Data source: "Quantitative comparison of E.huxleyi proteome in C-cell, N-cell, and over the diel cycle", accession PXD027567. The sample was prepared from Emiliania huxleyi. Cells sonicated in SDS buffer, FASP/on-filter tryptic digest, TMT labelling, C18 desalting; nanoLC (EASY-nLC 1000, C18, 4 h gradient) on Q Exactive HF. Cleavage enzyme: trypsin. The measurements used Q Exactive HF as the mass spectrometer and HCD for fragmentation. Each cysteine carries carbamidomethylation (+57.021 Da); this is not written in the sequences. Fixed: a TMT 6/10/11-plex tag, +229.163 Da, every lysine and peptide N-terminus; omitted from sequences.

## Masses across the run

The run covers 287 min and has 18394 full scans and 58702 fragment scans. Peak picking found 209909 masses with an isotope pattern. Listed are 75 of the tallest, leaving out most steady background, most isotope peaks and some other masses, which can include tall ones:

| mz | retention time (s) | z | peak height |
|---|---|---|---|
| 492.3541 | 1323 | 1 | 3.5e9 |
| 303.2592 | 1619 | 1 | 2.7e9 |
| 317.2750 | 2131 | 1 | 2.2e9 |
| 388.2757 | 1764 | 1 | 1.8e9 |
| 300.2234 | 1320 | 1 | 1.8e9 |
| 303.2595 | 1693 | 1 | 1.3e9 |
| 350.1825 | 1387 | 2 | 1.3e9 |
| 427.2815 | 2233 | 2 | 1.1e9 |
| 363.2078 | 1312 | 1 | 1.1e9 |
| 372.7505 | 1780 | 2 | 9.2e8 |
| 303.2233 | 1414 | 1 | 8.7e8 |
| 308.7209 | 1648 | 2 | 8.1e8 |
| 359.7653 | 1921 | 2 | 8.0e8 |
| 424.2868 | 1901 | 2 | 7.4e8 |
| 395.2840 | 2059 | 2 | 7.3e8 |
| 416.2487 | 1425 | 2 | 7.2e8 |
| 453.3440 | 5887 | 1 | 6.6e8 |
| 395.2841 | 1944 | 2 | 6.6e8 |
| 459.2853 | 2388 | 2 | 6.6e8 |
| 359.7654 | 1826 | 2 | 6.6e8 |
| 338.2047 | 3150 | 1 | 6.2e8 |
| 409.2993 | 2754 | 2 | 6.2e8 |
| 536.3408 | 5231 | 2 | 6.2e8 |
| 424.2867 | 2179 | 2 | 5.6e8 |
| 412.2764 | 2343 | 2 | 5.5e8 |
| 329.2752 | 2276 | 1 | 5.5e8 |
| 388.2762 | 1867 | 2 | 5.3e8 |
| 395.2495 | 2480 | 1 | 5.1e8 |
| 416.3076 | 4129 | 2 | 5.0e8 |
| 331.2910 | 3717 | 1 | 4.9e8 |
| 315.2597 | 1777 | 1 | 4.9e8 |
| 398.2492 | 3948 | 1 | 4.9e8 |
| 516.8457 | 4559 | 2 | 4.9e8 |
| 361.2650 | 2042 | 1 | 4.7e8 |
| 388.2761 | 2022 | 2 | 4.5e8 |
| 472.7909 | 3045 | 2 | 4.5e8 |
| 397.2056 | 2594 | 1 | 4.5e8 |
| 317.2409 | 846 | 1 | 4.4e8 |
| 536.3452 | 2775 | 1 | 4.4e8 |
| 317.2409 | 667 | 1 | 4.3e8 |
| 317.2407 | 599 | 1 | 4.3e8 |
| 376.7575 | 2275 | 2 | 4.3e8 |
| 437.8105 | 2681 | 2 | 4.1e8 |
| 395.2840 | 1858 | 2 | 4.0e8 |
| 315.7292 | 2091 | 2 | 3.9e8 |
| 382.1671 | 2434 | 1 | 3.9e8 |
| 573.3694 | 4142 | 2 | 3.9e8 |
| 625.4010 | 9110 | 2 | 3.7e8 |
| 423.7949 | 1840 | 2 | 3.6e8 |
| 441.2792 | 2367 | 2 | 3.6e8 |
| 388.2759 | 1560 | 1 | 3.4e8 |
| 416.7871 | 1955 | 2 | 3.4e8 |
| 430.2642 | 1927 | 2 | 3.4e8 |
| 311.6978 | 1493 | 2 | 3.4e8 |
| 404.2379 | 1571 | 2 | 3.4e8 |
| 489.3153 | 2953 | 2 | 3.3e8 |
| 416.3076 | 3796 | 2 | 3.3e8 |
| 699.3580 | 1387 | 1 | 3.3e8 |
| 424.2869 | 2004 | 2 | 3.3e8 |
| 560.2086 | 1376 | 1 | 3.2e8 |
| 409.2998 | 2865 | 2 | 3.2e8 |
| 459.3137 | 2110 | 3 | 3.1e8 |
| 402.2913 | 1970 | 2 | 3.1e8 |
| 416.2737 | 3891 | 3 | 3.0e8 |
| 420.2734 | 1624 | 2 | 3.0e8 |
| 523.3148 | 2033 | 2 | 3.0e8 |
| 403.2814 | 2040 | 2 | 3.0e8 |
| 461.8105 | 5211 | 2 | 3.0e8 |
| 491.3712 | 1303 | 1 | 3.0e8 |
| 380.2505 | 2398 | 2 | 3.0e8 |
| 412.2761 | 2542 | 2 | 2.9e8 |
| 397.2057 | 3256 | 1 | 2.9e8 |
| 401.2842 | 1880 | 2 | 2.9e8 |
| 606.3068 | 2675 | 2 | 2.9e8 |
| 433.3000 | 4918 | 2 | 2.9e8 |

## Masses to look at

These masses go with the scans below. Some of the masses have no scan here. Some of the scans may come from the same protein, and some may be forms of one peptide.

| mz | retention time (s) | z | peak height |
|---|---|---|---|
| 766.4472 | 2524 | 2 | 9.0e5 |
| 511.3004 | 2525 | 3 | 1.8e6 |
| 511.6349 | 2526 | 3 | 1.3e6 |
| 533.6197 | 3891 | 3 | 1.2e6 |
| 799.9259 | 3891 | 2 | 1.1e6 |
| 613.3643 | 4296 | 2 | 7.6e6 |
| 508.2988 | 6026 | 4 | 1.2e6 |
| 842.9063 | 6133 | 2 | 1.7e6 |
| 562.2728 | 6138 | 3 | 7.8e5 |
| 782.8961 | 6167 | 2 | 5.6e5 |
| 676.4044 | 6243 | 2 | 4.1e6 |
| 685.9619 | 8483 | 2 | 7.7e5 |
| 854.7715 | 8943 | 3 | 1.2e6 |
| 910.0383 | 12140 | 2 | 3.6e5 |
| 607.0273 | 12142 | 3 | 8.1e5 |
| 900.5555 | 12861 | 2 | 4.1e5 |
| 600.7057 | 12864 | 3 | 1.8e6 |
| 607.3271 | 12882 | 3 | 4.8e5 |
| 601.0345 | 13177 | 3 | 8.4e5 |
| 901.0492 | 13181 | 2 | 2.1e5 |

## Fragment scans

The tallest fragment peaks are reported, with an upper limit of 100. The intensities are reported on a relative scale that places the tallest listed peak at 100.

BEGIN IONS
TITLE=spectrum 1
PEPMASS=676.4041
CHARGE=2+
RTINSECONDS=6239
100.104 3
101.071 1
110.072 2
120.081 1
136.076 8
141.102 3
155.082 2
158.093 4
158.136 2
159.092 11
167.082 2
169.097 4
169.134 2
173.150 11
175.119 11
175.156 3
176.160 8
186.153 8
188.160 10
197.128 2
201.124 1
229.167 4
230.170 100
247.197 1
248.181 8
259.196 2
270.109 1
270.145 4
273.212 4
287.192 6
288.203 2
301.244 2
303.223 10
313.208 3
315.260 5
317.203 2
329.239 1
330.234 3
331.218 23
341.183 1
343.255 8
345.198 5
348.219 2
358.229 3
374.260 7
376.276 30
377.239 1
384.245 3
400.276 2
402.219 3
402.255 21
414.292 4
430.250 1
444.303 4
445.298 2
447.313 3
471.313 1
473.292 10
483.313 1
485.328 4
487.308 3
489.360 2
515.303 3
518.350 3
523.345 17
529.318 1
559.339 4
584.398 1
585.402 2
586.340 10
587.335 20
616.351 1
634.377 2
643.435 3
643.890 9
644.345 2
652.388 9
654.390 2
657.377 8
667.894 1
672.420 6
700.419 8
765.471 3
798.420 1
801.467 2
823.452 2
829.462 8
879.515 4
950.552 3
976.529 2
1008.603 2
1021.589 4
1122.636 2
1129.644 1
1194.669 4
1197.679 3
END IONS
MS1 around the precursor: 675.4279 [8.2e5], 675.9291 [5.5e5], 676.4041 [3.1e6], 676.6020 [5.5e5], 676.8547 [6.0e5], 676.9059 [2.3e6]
Annotated peaks:
mz,ion
376.276,y1 +K
523.345,y2 +F
652.388,y3 +E
765.471,y4 +L
879.515,y5 +N
950.552,y6 +A
1021.589,y7 +A
331.218,b1 +T
402.255,b2 +A
473.292,b3 +A
587.335,b4 +N
700.419,b5 +L
829.462,b6 +E
976.529,b7 +F
634.377,y3-18
384.245,b2-18
303.223,a1
374.260,a2
445.298,a3
559.339,a4
672.420,a5
801.467,a6
667.894,parent-17^2
120.081,imm F
230.170,whole tag
Putative peptide: TAANLEFK
P(correct): 99%
From: Uncharacterized protein (EHUX00137_LOCUS45300, A0A7S3TW08)

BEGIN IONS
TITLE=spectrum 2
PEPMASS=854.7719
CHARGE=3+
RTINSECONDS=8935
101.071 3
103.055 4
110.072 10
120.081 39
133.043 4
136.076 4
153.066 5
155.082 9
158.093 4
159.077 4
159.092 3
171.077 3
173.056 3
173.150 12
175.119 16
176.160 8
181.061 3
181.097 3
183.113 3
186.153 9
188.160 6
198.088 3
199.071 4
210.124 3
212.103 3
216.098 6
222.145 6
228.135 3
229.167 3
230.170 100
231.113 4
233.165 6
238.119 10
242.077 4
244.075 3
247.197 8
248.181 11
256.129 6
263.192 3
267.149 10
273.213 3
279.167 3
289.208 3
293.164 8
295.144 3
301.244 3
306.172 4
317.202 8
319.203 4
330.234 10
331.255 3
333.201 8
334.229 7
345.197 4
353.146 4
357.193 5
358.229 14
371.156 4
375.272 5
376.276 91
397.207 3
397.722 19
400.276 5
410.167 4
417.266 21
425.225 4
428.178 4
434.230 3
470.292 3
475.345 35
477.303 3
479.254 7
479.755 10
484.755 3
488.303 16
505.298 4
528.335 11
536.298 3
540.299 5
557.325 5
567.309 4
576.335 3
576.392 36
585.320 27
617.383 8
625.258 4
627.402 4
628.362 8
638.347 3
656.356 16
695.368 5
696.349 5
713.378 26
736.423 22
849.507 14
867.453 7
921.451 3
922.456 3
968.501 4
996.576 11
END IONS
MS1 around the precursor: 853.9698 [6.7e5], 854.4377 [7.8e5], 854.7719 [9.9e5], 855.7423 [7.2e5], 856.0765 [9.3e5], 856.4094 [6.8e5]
Annotated peaks: none made
Putative peptide: no peptide assigned

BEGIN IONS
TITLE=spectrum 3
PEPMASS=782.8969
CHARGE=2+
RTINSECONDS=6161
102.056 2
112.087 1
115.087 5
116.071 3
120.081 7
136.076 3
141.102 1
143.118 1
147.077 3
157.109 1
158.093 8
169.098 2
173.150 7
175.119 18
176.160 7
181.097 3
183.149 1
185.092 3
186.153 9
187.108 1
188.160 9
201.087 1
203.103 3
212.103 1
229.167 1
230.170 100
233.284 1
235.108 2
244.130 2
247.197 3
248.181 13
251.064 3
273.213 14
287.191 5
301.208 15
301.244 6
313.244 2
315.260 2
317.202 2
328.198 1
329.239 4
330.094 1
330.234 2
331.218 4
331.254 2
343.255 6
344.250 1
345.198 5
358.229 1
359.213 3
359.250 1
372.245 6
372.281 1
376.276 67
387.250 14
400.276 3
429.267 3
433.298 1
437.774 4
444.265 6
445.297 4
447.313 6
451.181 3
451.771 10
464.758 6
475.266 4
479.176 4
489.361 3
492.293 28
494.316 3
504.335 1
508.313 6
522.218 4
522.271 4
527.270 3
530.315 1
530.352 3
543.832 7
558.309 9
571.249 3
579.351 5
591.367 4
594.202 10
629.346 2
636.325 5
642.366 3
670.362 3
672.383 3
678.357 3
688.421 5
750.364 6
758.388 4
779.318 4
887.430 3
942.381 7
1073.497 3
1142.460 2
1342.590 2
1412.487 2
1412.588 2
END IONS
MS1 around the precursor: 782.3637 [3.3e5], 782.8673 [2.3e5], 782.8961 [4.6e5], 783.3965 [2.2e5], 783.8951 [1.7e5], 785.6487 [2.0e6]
Annotated peaks:
mz,ion
175.119,y1 +R
492.293,y4 +FGL
678.357,y6 +AD
301.208,b1 +A
372.245,b2 +A
429.267,b3 +G
558.309,b4 +E
629.346,b5 +A
758.388,b6 +E
887.430,b7 +E
1073.497,b9 +AD
157.109,y1-18
158.093,y1-17
328.198,y3-17
475.266,y4-17
273.213,a1
344.250,a2
530.315,a4
102.056,imm E
112.087,imm R-17
120.081,imm F
230.170,whole tag
Putative peptide: AAGEAEEADFGLR
P(correct): 99%
From: Ribosome maturation protein SBDS (EMIHUDRAFT_453755, R1CR96)

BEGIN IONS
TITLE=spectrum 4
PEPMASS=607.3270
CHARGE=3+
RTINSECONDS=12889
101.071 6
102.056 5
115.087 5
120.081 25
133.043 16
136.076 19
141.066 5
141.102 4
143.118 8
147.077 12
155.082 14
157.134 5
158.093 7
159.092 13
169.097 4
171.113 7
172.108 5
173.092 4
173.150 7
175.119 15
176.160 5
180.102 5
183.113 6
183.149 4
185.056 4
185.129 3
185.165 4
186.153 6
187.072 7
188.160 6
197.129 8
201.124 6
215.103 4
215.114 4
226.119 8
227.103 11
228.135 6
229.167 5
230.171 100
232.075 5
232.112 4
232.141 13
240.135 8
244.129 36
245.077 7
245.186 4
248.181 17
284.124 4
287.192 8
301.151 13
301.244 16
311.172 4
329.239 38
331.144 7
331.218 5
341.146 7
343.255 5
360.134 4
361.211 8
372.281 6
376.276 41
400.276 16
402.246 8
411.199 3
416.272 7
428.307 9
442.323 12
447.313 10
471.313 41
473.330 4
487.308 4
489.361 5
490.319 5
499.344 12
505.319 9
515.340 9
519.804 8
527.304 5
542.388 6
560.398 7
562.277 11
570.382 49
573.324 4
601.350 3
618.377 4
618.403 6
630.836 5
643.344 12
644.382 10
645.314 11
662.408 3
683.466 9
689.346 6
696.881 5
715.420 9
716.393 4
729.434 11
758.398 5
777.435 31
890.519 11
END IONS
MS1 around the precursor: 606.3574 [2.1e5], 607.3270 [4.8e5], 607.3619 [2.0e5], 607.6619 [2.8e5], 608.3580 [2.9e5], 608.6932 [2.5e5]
Annotated peaks:
mz,ion
175.119,y1 +R
232.141,y2 +G
402.246,y4 +GL
562.277,y5 +C
287.192,b1 +G
400.276,b2 +I
471.313,b3 +A
570.382,b4 +V
683.466,b5 +I
158.093,y1-17
215.114,y2-17
645.314,y6-64
758.398,y7-64
372.281,a2
542.388,a4
102.056,imm E
133.043,imm C(cam)
230.171,whole tag
Putative peptide: GIAVIADEIM(+15.99)CGLGR
P(correct): 99%
From: Uncharacterized protein (EHUX00137_LOCUS45300, A0A7S3TW08)

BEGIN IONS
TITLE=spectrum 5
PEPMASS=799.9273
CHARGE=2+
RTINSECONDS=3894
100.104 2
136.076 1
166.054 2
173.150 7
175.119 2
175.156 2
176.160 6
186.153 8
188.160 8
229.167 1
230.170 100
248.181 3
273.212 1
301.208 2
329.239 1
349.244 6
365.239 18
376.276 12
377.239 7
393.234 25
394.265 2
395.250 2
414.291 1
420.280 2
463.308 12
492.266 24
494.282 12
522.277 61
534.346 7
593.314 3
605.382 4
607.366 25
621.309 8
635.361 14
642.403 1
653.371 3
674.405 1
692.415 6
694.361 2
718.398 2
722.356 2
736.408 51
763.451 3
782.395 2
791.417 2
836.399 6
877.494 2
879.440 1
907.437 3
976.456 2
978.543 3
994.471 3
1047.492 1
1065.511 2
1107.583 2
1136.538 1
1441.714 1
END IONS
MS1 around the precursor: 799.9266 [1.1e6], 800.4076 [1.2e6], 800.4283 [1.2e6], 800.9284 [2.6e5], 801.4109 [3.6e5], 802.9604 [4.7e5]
Annotated peaks:
mz,ion
376.276,y1 +K
463.308,y2 +S
534.346,y3 +A
605.382,y4 +A
692.415,y5 +S
763.451,y6 +A
877.494,y7 +N
978.543,y8 +T
1107.583,y9 +E
377.239,b1 +F
492.266,b2 +D
621.309,b3 +E
722.356,b4 +T
836.399,b5 +N
907.437,b6 +A
994.471,b7 +S
1065.511,b8 +A
1136.538,b9 +A
674.405,y5-18
976.456,b7-18
1047.492,b8-18
349.244,a1
593.314,a3
694.361,a4
879.440,a6
791.417,parent-17^2
230.170,whole tag
Putative peptide: FDETNASAASK
P(correct): 99%
From: Uncharacterized protein (EHUX00137_LOCUS37818, A0A7S3TGB9)

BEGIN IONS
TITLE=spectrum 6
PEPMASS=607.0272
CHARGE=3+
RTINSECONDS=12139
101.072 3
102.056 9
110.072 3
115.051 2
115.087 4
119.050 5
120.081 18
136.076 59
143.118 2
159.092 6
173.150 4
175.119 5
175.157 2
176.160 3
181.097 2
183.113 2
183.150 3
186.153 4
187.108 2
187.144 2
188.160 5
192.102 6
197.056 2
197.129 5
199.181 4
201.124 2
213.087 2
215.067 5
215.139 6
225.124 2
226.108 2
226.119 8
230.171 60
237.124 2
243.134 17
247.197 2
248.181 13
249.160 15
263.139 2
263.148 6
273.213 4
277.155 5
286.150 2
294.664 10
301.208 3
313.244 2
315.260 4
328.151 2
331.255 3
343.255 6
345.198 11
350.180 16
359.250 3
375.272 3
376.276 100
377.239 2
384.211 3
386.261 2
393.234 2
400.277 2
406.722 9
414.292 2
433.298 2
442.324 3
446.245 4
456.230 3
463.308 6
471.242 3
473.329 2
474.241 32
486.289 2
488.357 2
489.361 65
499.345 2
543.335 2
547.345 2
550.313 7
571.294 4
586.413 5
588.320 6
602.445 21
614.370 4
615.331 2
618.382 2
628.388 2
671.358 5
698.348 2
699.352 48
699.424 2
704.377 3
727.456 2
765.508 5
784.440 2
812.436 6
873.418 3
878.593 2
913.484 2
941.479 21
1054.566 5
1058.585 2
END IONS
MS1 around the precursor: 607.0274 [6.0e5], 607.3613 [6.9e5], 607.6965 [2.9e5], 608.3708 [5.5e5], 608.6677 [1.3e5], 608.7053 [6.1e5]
Annotated peaks:
mz,ion
376.276,y1 +K
489.361,y2 +I
602.445,y3 +L
765.508,y4 +Y
878.593,y5 +L
345.198,b1 +D
474.241,b2 +E
571.294,b3 +P
699.352,b4 +Q
812.436,b5 +L
941.479,b6 +E
1054.566,b7 +L
359.250,y1-17
456.230,b2-18
446.245,a2
671.358,a4
784.440,a5
913.484,a6
215.139,int LE-28
225.124,int LE-18
226.119,int PQ
243.134,int LE
249.160,int LY-28
277.155,int LY
101.072,imm Q
102.056,imm E
136.076,imm Y
230.171,whole tag
Putative peptide: DEPQLELYLIK
P(correct): 99%
From: Uncharacterized protein (EHUX00137_LOCUS37818, A0A7S3TGB9)

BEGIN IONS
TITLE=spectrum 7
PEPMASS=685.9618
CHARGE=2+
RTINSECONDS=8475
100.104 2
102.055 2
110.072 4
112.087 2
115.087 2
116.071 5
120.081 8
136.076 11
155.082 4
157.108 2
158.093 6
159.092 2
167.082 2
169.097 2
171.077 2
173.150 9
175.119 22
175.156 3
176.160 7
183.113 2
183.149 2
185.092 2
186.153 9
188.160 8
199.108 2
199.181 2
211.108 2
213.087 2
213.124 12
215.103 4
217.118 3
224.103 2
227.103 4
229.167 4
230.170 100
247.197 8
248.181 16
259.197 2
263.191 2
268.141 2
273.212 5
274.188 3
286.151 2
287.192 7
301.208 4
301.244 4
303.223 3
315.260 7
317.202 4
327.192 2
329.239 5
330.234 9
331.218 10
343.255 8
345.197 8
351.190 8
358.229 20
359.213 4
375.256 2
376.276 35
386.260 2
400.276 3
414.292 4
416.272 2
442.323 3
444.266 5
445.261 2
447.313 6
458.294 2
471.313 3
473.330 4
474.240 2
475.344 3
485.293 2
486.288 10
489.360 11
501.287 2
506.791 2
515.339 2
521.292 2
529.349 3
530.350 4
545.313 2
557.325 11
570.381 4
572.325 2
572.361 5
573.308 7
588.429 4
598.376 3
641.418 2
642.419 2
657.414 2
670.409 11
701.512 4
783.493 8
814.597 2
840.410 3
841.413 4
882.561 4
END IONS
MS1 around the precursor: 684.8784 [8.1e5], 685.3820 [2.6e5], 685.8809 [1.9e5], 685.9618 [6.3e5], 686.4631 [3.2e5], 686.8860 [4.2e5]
Annotated peaks:
mz,ion
376.276,y1 +K
489.360,y2 +I
588.429,y3 +V
701.512,y4 +L
814.597,y5 +L
358.229,b1 +Q
486.288,b2 +Q
557.325,b3 +A
670.409,b4 +L
783.493,b5 +L
882.561,b6 +V
330.234,a1
458.294,a2
642.419,a4
230.170,whole tag
Putative peptide: QQALLVIK
P(correct): 99%
From: Ribosome maturation protein SBDS (EMIHUDRAFT_453755, R1CR96)

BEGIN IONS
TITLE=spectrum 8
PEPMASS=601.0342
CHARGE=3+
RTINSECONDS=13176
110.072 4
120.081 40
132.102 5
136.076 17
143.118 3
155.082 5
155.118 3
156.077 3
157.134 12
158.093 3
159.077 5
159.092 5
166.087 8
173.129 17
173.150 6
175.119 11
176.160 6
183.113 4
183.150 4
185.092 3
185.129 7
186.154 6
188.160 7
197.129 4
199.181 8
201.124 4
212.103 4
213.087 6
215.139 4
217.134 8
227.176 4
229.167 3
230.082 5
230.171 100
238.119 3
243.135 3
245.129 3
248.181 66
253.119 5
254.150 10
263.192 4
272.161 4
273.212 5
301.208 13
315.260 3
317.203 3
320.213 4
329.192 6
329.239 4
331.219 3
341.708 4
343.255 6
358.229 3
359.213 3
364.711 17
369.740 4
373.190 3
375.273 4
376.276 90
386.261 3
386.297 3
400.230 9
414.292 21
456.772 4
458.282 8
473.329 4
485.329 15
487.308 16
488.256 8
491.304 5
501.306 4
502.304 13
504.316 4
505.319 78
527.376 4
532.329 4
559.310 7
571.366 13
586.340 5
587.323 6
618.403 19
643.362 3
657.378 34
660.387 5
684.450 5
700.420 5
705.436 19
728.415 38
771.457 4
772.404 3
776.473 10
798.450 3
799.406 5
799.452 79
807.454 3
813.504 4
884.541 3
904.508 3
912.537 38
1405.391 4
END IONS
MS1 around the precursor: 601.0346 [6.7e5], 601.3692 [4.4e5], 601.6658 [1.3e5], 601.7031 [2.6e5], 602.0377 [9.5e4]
Annotated peaks:
mz,ion
376.276,y1 +K
505.319,y2 +E
618.403,y3 +L
705.436,y4 +S
776.473,y5 +A
301.208,b1 +A
414.292,b2 +L
485.329,b3 +A
657.378,b5 +N(+0.98)G
728.415,b6 +A
799.452,b7 +A
912.537,b8 +L
487.308,y2-18
273.212,a1
386.297,a2
700.420,a6
771.457,a7
884.541,a8
157.134,int LA-28
159.077,int AS
173.129,int SL-28
183.113,int SL-18
185.129,int LA
199.181,int LL-28
201.124,int SL
215.139,int LE-28
227.176,int LL
243.135,int LE
254.150,int LAS-18
272.161,int LAS
230.171,whole tag
Putative peptide: ALAN(+0.98)GAALLASLEK
P(correct): 98%
From: Uncharacterized protein (EHUX00137_LOCUS45300, A0A7S3TW08)

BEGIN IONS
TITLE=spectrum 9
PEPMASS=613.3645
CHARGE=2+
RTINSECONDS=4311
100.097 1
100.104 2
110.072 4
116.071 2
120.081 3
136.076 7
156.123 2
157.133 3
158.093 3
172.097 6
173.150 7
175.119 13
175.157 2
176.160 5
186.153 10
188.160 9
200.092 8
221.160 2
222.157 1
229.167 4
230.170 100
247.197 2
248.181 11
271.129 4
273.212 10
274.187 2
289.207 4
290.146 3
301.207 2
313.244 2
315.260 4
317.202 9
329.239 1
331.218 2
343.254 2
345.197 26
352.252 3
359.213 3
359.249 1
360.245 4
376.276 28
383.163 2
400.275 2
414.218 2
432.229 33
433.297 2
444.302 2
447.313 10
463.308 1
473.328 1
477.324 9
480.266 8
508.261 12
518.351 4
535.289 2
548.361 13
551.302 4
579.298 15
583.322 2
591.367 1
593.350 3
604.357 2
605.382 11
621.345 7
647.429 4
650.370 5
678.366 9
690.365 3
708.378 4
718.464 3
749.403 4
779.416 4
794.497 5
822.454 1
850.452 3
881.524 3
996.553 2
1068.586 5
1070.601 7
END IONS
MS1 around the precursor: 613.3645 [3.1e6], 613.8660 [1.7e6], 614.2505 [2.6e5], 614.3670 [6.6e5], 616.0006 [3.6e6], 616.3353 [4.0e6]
Annotated peaks:
mz,ion
376.276,y1 +K
447.313,y2 +A
518.351,y3 +A
605.382,y4 +S
718.464,y5 +I
881.524,y6 +Y
345.197,b1 +D
508.261,b2 +Y
621.345,b3 +I
708.378,b4 +S
779.416,b5 +A
850.452,b6 +A
359.249,y1-17
690.365,b4-18
317.202,a1
480.266,a2
593.350,a3
822.454,a6
604.357,parent-18^2
136.076,imm Y
230.170,whole tag
Putative peptide: DYISAAK
P(correct): 99%
From: Uncharacterized protein (EHUX00137_LOCUS45300, A0A7S3TW08)

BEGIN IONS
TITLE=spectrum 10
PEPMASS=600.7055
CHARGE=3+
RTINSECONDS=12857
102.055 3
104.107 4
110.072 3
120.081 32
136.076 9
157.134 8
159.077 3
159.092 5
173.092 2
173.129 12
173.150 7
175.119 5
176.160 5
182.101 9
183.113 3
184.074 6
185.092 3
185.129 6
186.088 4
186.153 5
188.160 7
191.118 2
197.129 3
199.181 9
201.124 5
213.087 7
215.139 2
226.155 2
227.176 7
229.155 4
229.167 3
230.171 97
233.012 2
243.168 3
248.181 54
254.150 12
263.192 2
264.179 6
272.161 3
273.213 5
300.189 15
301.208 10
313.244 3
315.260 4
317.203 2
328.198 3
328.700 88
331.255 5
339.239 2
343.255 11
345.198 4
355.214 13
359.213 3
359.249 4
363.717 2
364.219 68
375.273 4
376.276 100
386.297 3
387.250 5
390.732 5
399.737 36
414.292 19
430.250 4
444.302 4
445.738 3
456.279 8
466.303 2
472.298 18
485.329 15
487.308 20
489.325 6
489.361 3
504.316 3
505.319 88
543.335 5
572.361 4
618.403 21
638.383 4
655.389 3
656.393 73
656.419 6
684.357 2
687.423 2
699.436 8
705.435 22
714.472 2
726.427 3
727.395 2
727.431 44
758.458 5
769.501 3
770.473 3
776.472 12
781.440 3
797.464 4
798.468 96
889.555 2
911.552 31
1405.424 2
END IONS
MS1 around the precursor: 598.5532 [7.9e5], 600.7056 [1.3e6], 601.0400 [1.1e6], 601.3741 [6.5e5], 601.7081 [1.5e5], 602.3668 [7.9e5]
Against scan 8, the neutral mass is about 0.99 Da lighter. The peaks in common include scan 8's b1, b2, b3, y1, y2, y3, y4 and y5. Moved by the same mass: that scan's b5 to 656.393, b6 to 727.431, b7 to 798.468, b8 to 911.552.
Annotated peaks:
mz,ion
376.276,y1 +K
505.319,y2 +E
618.403,y3 +L
705.435,y4 +S
776.472,y5 +A
889.555,y6 +L
301.208,b1 +A
414.292,b2 +L
485.329,b3 +A
656.393,b5 +NG
727.431,b6 +A
798.468,b7 +A
911.552,b8 +L
359.249,y1-17
487.308,y2-18
687.423,y4-18
758.458,y5-18
638.383,b5-18
781.440,b7-17
273.213,a1
386.297,a2
699.436,a6
770.473,a7
157.134,int LA-28
159.077,int AS
173.129,int SL-28
183.113,int SL-18
185.129,int LA
186.088,int AN
199.181,int LL-28
201.124,int SL
227.176,int LL
254.150,int LAS-18
272.161,int LAS
102.055,imm E
230.171,whole tag
Putative peptide: ALANGAALLASLEK
P(correct): 99%
From: Uncharacterized protein (EHUX00137_LOCUS45300, A0A7S3TW08)

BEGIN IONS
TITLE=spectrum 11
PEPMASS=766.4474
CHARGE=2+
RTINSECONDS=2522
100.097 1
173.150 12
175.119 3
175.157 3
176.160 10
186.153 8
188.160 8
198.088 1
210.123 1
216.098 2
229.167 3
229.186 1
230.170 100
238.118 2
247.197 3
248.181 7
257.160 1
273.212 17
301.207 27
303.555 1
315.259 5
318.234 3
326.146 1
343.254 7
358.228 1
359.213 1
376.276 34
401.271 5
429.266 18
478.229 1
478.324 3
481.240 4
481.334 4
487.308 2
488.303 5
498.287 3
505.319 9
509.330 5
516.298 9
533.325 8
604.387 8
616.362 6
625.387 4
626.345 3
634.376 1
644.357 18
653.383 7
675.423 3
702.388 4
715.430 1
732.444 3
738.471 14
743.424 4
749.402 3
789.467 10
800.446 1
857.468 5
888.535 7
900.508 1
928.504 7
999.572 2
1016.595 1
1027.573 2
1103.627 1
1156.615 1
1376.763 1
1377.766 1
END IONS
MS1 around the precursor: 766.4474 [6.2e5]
Annotated peaks:
mz,ion
376.276,y1 +K
505.319,y2 +E
604.387,y3 +V
675.423,y4 +A
732.444,y5 +G
789.467,y6 +G
888.535,y7 +V
1016.595,y8 +Q
1103.627,y9 +S
301.207,b1 +A
429.266,b2 +Q
516.298,b3 +S
644.357,b4 +Q
743.424,b5 +V
800.446,b6 +G
857.468,b7 +G
928.504,b8 +A
1027.573,b9 +V
1156.615,b10 +E
487.308,y2-18
999.572,y8-17
498.287,b3-18
626.345,b4-18
273.212,a1
401.271,a2
488.303,a3
616.362,a4
715.430,a5
900.508,a8
198.088,int QS-18
216.098,int QS
230.170,whole tag
Putative peptide: AQSQVGGAVEK
P(correct): 99%
From: Uncharacterized protein (EHUX00137_LOCUS37818, A0A7S3TGB9)

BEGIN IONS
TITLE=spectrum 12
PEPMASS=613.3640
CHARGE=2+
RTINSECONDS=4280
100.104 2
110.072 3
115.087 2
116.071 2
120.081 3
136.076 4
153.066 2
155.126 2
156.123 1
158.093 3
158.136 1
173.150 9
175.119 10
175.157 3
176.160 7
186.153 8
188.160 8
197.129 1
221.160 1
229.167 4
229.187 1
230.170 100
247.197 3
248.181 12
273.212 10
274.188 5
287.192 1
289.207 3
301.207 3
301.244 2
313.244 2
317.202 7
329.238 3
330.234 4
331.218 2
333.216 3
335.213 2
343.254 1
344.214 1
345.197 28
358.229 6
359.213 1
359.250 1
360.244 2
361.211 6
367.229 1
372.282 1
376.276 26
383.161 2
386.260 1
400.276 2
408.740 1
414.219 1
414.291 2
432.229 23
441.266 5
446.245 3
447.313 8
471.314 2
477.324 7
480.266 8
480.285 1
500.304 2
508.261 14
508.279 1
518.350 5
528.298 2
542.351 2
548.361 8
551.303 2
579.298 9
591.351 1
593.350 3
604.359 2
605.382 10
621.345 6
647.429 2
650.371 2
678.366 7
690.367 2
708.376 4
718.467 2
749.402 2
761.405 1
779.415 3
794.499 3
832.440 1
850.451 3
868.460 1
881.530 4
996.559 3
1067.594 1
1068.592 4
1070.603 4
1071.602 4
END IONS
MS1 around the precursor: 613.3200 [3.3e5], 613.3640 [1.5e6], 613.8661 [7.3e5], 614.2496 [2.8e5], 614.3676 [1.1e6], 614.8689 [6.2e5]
The same precursor as scan 9. Shared peaks include scan 9's b5, b6, y1, y2, y3, y4, y5 and y6.
Annotated peaks:
mz,ion
376.276,y1 +K
447.313,y2 +A
518.350,y3 +A
605.382,y4 +S
718.467,y5 +I
881.530,y6 +Y
441.266,y6^2
345.197,b1 +D
508.261,b2 +Y
621.345,b3 +I
708.376,b4 +S
779.415,b5 +A
850.451,b6 +A
359.250,y1-17
690.367,b4-18
761.405,b5-18
832.440,b6-18
317.202,a1
480.266,a2
593.350,a3
604.359,parent-18^2
136.076,imm Y
230.170,whole tag
Putative peptide: DYISAAK
P(correct): 99%
From: Uncharacterized protein (EHUX00137_LOCUS45300, A0A7S3TW08)

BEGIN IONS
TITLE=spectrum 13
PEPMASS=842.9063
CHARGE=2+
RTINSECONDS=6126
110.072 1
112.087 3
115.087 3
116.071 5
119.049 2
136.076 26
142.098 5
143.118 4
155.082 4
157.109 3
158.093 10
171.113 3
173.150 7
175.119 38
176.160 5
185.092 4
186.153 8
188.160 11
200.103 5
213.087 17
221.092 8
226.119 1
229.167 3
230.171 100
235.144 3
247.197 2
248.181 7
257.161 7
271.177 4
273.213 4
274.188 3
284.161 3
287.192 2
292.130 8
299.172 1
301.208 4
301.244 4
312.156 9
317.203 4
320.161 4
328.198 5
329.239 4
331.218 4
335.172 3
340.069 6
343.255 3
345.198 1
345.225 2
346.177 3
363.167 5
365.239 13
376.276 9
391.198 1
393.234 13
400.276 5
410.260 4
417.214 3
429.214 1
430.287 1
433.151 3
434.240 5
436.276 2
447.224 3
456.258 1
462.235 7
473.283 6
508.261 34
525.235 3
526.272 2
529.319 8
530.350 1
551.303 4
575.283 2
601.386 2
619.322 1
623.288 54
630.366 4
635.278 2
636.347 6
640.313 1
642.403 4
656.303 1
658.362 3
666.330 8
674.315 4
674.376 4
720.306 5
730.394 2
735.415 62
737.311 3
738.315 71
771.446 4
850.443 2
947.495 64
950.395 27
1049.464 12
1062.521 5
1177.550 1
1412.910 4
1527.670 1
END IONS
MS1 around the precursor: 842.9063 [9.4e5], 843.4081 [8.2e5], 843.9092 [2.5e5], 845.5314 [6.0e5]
Annotated peaks:
mz,ion
175.119,y1 +R
274.188,y2 +V
345.225,y3 +A
473.283,y5 +GA
636.347,y6 +Y
735.415,y7 +V
850.443,y8 +D
947.495,y9 +P
1062.521,y10 +D
1177.550,y11 +D
393.234,b1 +Y
508.261,b2 +D
623.288,b3 +D
738.315,b4 +D
950.395,b6 +PD
1049.464,b7 +V
157.109,y1-18
158.093,y1-17
257.161,y2-17
328.198,y3-17
456.258,y5-17
619.322,y6-17
417.214,y8-17^2
720.306,b4-18
365.239,a1
143.118,int AV-28
171.113,int AV
185.092,int DP-28
200.103,int GAA
213.087,int DP
221.092,int YG
292.130,int YGA
299.172,int GAAV
312.156,int PDV
320.161,int VYG
363.167,int YGAA
391.198,int VYGA
112.087,imm R-17
136.076,imm Y
230.171,whole tag
Putative peptide: YDDDPDVYGAAVR
P(correct): 99%
From: Uncharacterized protein (EHUX00137_LOCUS45300, A0A7S3TW08)

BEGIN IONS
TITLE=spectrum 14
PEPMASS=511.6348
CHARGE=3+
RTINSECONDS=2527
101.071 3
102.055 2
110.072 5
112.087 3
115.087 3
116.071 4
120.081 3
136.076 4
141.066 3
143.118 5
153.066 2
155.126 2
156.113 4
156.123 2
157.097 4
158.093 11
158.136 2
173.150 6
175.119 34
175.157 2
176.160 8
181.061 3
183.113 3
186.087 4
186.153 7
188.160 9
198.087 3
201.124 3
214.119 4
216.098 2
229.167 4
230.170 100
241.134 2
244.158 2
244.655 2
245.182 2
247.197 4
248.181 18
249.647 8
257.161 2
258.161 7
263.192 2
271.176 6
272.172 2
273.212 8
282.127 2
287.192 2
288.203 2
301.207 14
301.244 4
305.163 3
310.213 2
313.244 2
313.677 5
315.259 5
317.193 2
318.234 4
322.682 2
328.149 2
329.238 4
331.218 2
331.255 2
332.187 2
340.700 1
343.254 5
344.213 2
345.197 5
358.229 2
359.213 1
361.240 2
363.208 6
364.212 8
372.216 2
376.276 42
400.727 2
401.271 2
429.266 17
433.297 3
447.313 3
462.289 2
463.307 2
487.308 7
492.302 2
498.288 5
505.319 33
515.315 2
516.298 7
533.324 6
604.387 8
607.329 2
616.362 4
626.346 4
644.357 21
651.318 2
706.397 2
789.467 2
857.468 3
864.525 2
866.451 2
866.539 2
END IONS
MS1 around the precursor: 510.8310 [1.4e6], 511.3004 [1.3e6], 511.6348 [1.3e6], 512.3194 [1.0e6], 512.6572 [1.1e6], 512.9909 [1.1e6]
Annotated peaks:
mz,ion
376.276,y1 +K
505.319,y2 +E
604.387,y3 +V
789.467,y6 +GGA
301.207,b1 +A
429.266,b2 +Q
516.298,b3 +S
644.357,b4 +Q
857.468,b7 +VGG
487.308,y2-18
244.158,y2-18^2
498.288,b3-18
626.346,b4-18
273.212,a1
401.271,a2
616.362,a4
186.087,int GGA
214.119,int VGG
101.071,imm Q
102.055,imm E
230.170,whole tag
Putative peptide: AQSQVGGAVEK with an M+1 precursor
P(correct): 99%
From: Uncharacterized protein (EHUX00137_LOCUS37818, A0A7S3TGB9)

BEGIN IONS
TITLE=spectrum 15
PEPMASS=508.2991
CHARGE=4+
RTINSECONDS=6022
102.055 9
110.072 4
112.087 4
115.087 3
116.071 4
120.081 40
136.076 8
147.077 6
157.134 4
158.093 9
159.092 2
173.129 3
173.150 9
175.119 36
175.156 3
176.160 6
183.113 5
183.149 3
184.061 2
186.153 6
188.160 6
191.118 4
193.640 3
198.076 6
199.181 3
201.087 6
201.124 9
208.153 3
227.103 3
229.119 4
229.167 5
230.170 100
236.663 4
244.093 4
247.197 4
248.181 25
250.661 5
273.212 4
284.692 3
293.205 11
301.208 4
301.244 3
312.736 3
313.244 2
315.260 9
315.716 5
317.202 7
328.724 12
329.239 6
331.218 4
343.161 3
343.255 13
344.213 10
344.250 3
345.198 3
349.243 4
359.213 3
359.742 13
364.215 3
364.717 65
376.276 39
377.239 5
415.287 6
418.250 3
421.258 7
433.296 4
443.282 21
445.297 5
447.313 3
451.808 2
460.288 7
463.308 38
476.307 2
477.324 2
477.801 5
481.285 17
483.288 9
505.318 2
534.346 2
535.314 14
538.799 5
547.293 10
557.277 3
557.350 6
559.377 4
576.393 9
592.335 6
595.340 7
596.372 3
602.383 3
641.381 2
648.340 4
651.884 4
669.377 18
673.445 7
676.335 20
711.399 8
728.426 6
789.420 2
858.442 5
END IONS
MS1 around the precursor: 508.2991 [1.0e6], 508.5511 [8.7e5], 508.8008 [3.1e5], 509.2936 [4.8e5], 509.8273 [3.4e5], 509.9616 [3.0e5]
Annotated peaks:
mz,ion
175.119,y1 +R
359.742,y4^2 +VSK
481.285,y6^2 +NE
538.799,y7^2 +D
595.340,y8^2 +L
651.884,y9^2 +I
193.640,b1^2 +R
250.661,b3^2 +GG
728.426,b5 +ID
364.717,b5^2
421.258,b6^2 +I
477.801,b7^2 +L
535.314,b8^2 +D
592.335,b9^2 +N
158.093,y1-17
602.383,y3-17
483.288,b3-17
596.372,b4-17
711.399,b5-17
648.340,b10-17^2
343.161,int LDN
102.055,imm E
112.087,imm R-17
230.170,whole tag
Putative peptide: RGGIDILDNEVSKR
P(correct): 99%
From: Heat shock protein 70 (EMIHUDRAFT_434946, R1EVT4)

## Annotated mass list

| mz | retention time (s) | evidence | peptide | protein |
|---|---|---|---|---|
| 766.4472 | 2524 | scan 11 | AQSQVGGAVEK | Uncharacterized protein (A0A7S3TGB9) |
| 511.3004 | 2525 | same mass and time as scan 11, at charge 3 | AQSQVGGAVEK | Uncharacterized protein (A0A7S3TGB9) |
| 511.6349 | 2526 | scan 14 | AQSQVGGAVEK with an M+1 precursor | Uncharacterized protein (A0A7S3TGB9) |
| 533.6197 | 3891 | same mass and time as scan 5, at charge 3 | FDETNASAASK | Uncharacterized protein (A0A7S3TGB9) |
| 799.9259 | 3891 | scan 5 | FDETNASAASK | Uncharacterized protein (A0A7S3TGB9) |
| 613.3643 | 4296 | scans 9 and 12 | DYISAAK | Uncharacterized protein (A0A7S3TW08) |
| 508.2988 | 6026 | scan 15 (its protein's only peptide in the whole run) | RGGIDILDNEVSKR | Heat shock protein 70 (R1EVT4) (rests on one peptide) |
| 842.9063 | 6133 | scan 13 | YDDDPDVYGAAVR | Uncharacterized protein (A0A7S3TW08) |
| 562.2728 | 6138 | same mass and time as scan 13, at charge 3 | YDDDPDVYGAAVR | Uncharacterized protein (A0A7S3TW08) |
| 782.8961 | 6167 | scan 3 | AAGEAEEADFGLR | Ribosome maturation protein SBDS (R1CR96) |
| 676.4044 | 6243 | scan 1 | TAANLEFK | Uncharacterized protein (A0A7S3TW08) |
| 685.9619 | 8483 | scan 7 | QQALLVIK | Ribosome maturation protein SBDS (R1CR96) |
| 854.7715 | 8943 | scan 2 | unassigned | - |
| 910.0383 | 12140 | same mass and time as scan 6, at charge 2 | DEPQLELYLIK | Uncharacterized protein (A0A7S3TGB9) |
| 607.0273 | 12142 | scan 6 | DEPQLELYLIK | Uncharacterized protein (A0A7S3TGB9) |
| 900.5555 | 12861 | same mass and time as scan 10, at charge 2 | ALANGAALLASLEK | Uncharacterized protein (A0A7S3TW08) |
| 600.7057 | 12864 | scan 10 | ALANGAALLASLEK | Uncharacterized protein (A0A7S3TW08) |
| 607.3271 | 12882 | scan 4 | GIAVIADEIM(+15.99)CGLGR | Uncharacterized protein (A0A7S3TW08) |
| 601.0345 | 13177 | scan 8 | ALAN(+0.98)GAALLASLEK | Uncharacterized protein (A0A7S3TW08) |
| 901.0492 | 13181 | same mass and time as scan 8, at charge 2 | ALAN(+0.98)GAALLASLEK | Uncharacterized protein (A0A7S3TW08) |

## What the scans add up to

- Scans 1, 4, 8, 9, 10, 12 and 13: 5 peptides of Uncharacterized protein (EHUX00137_LOCUS45300, A0A7S3TW08). These scans cover residues 310-316, 319-333, 405-418, 467-474 and 498-510 of its 541 residues.
- Scans 3 and 7: 2 peptides of Ribosome maturation protein SBDS (EMIHUDRAFT_453755, R1CR96). These scans cover residues 153-160 and 275-287 of its 430 residues.
- Scans 5, 6, 11 and 14: 3 peptides of Uncharacterized protein (EHUX00137_LOCUS37818, A0A7S3TGB9). These scans cover residues 46-56, 311-321 and 621-631 of its 666 residues.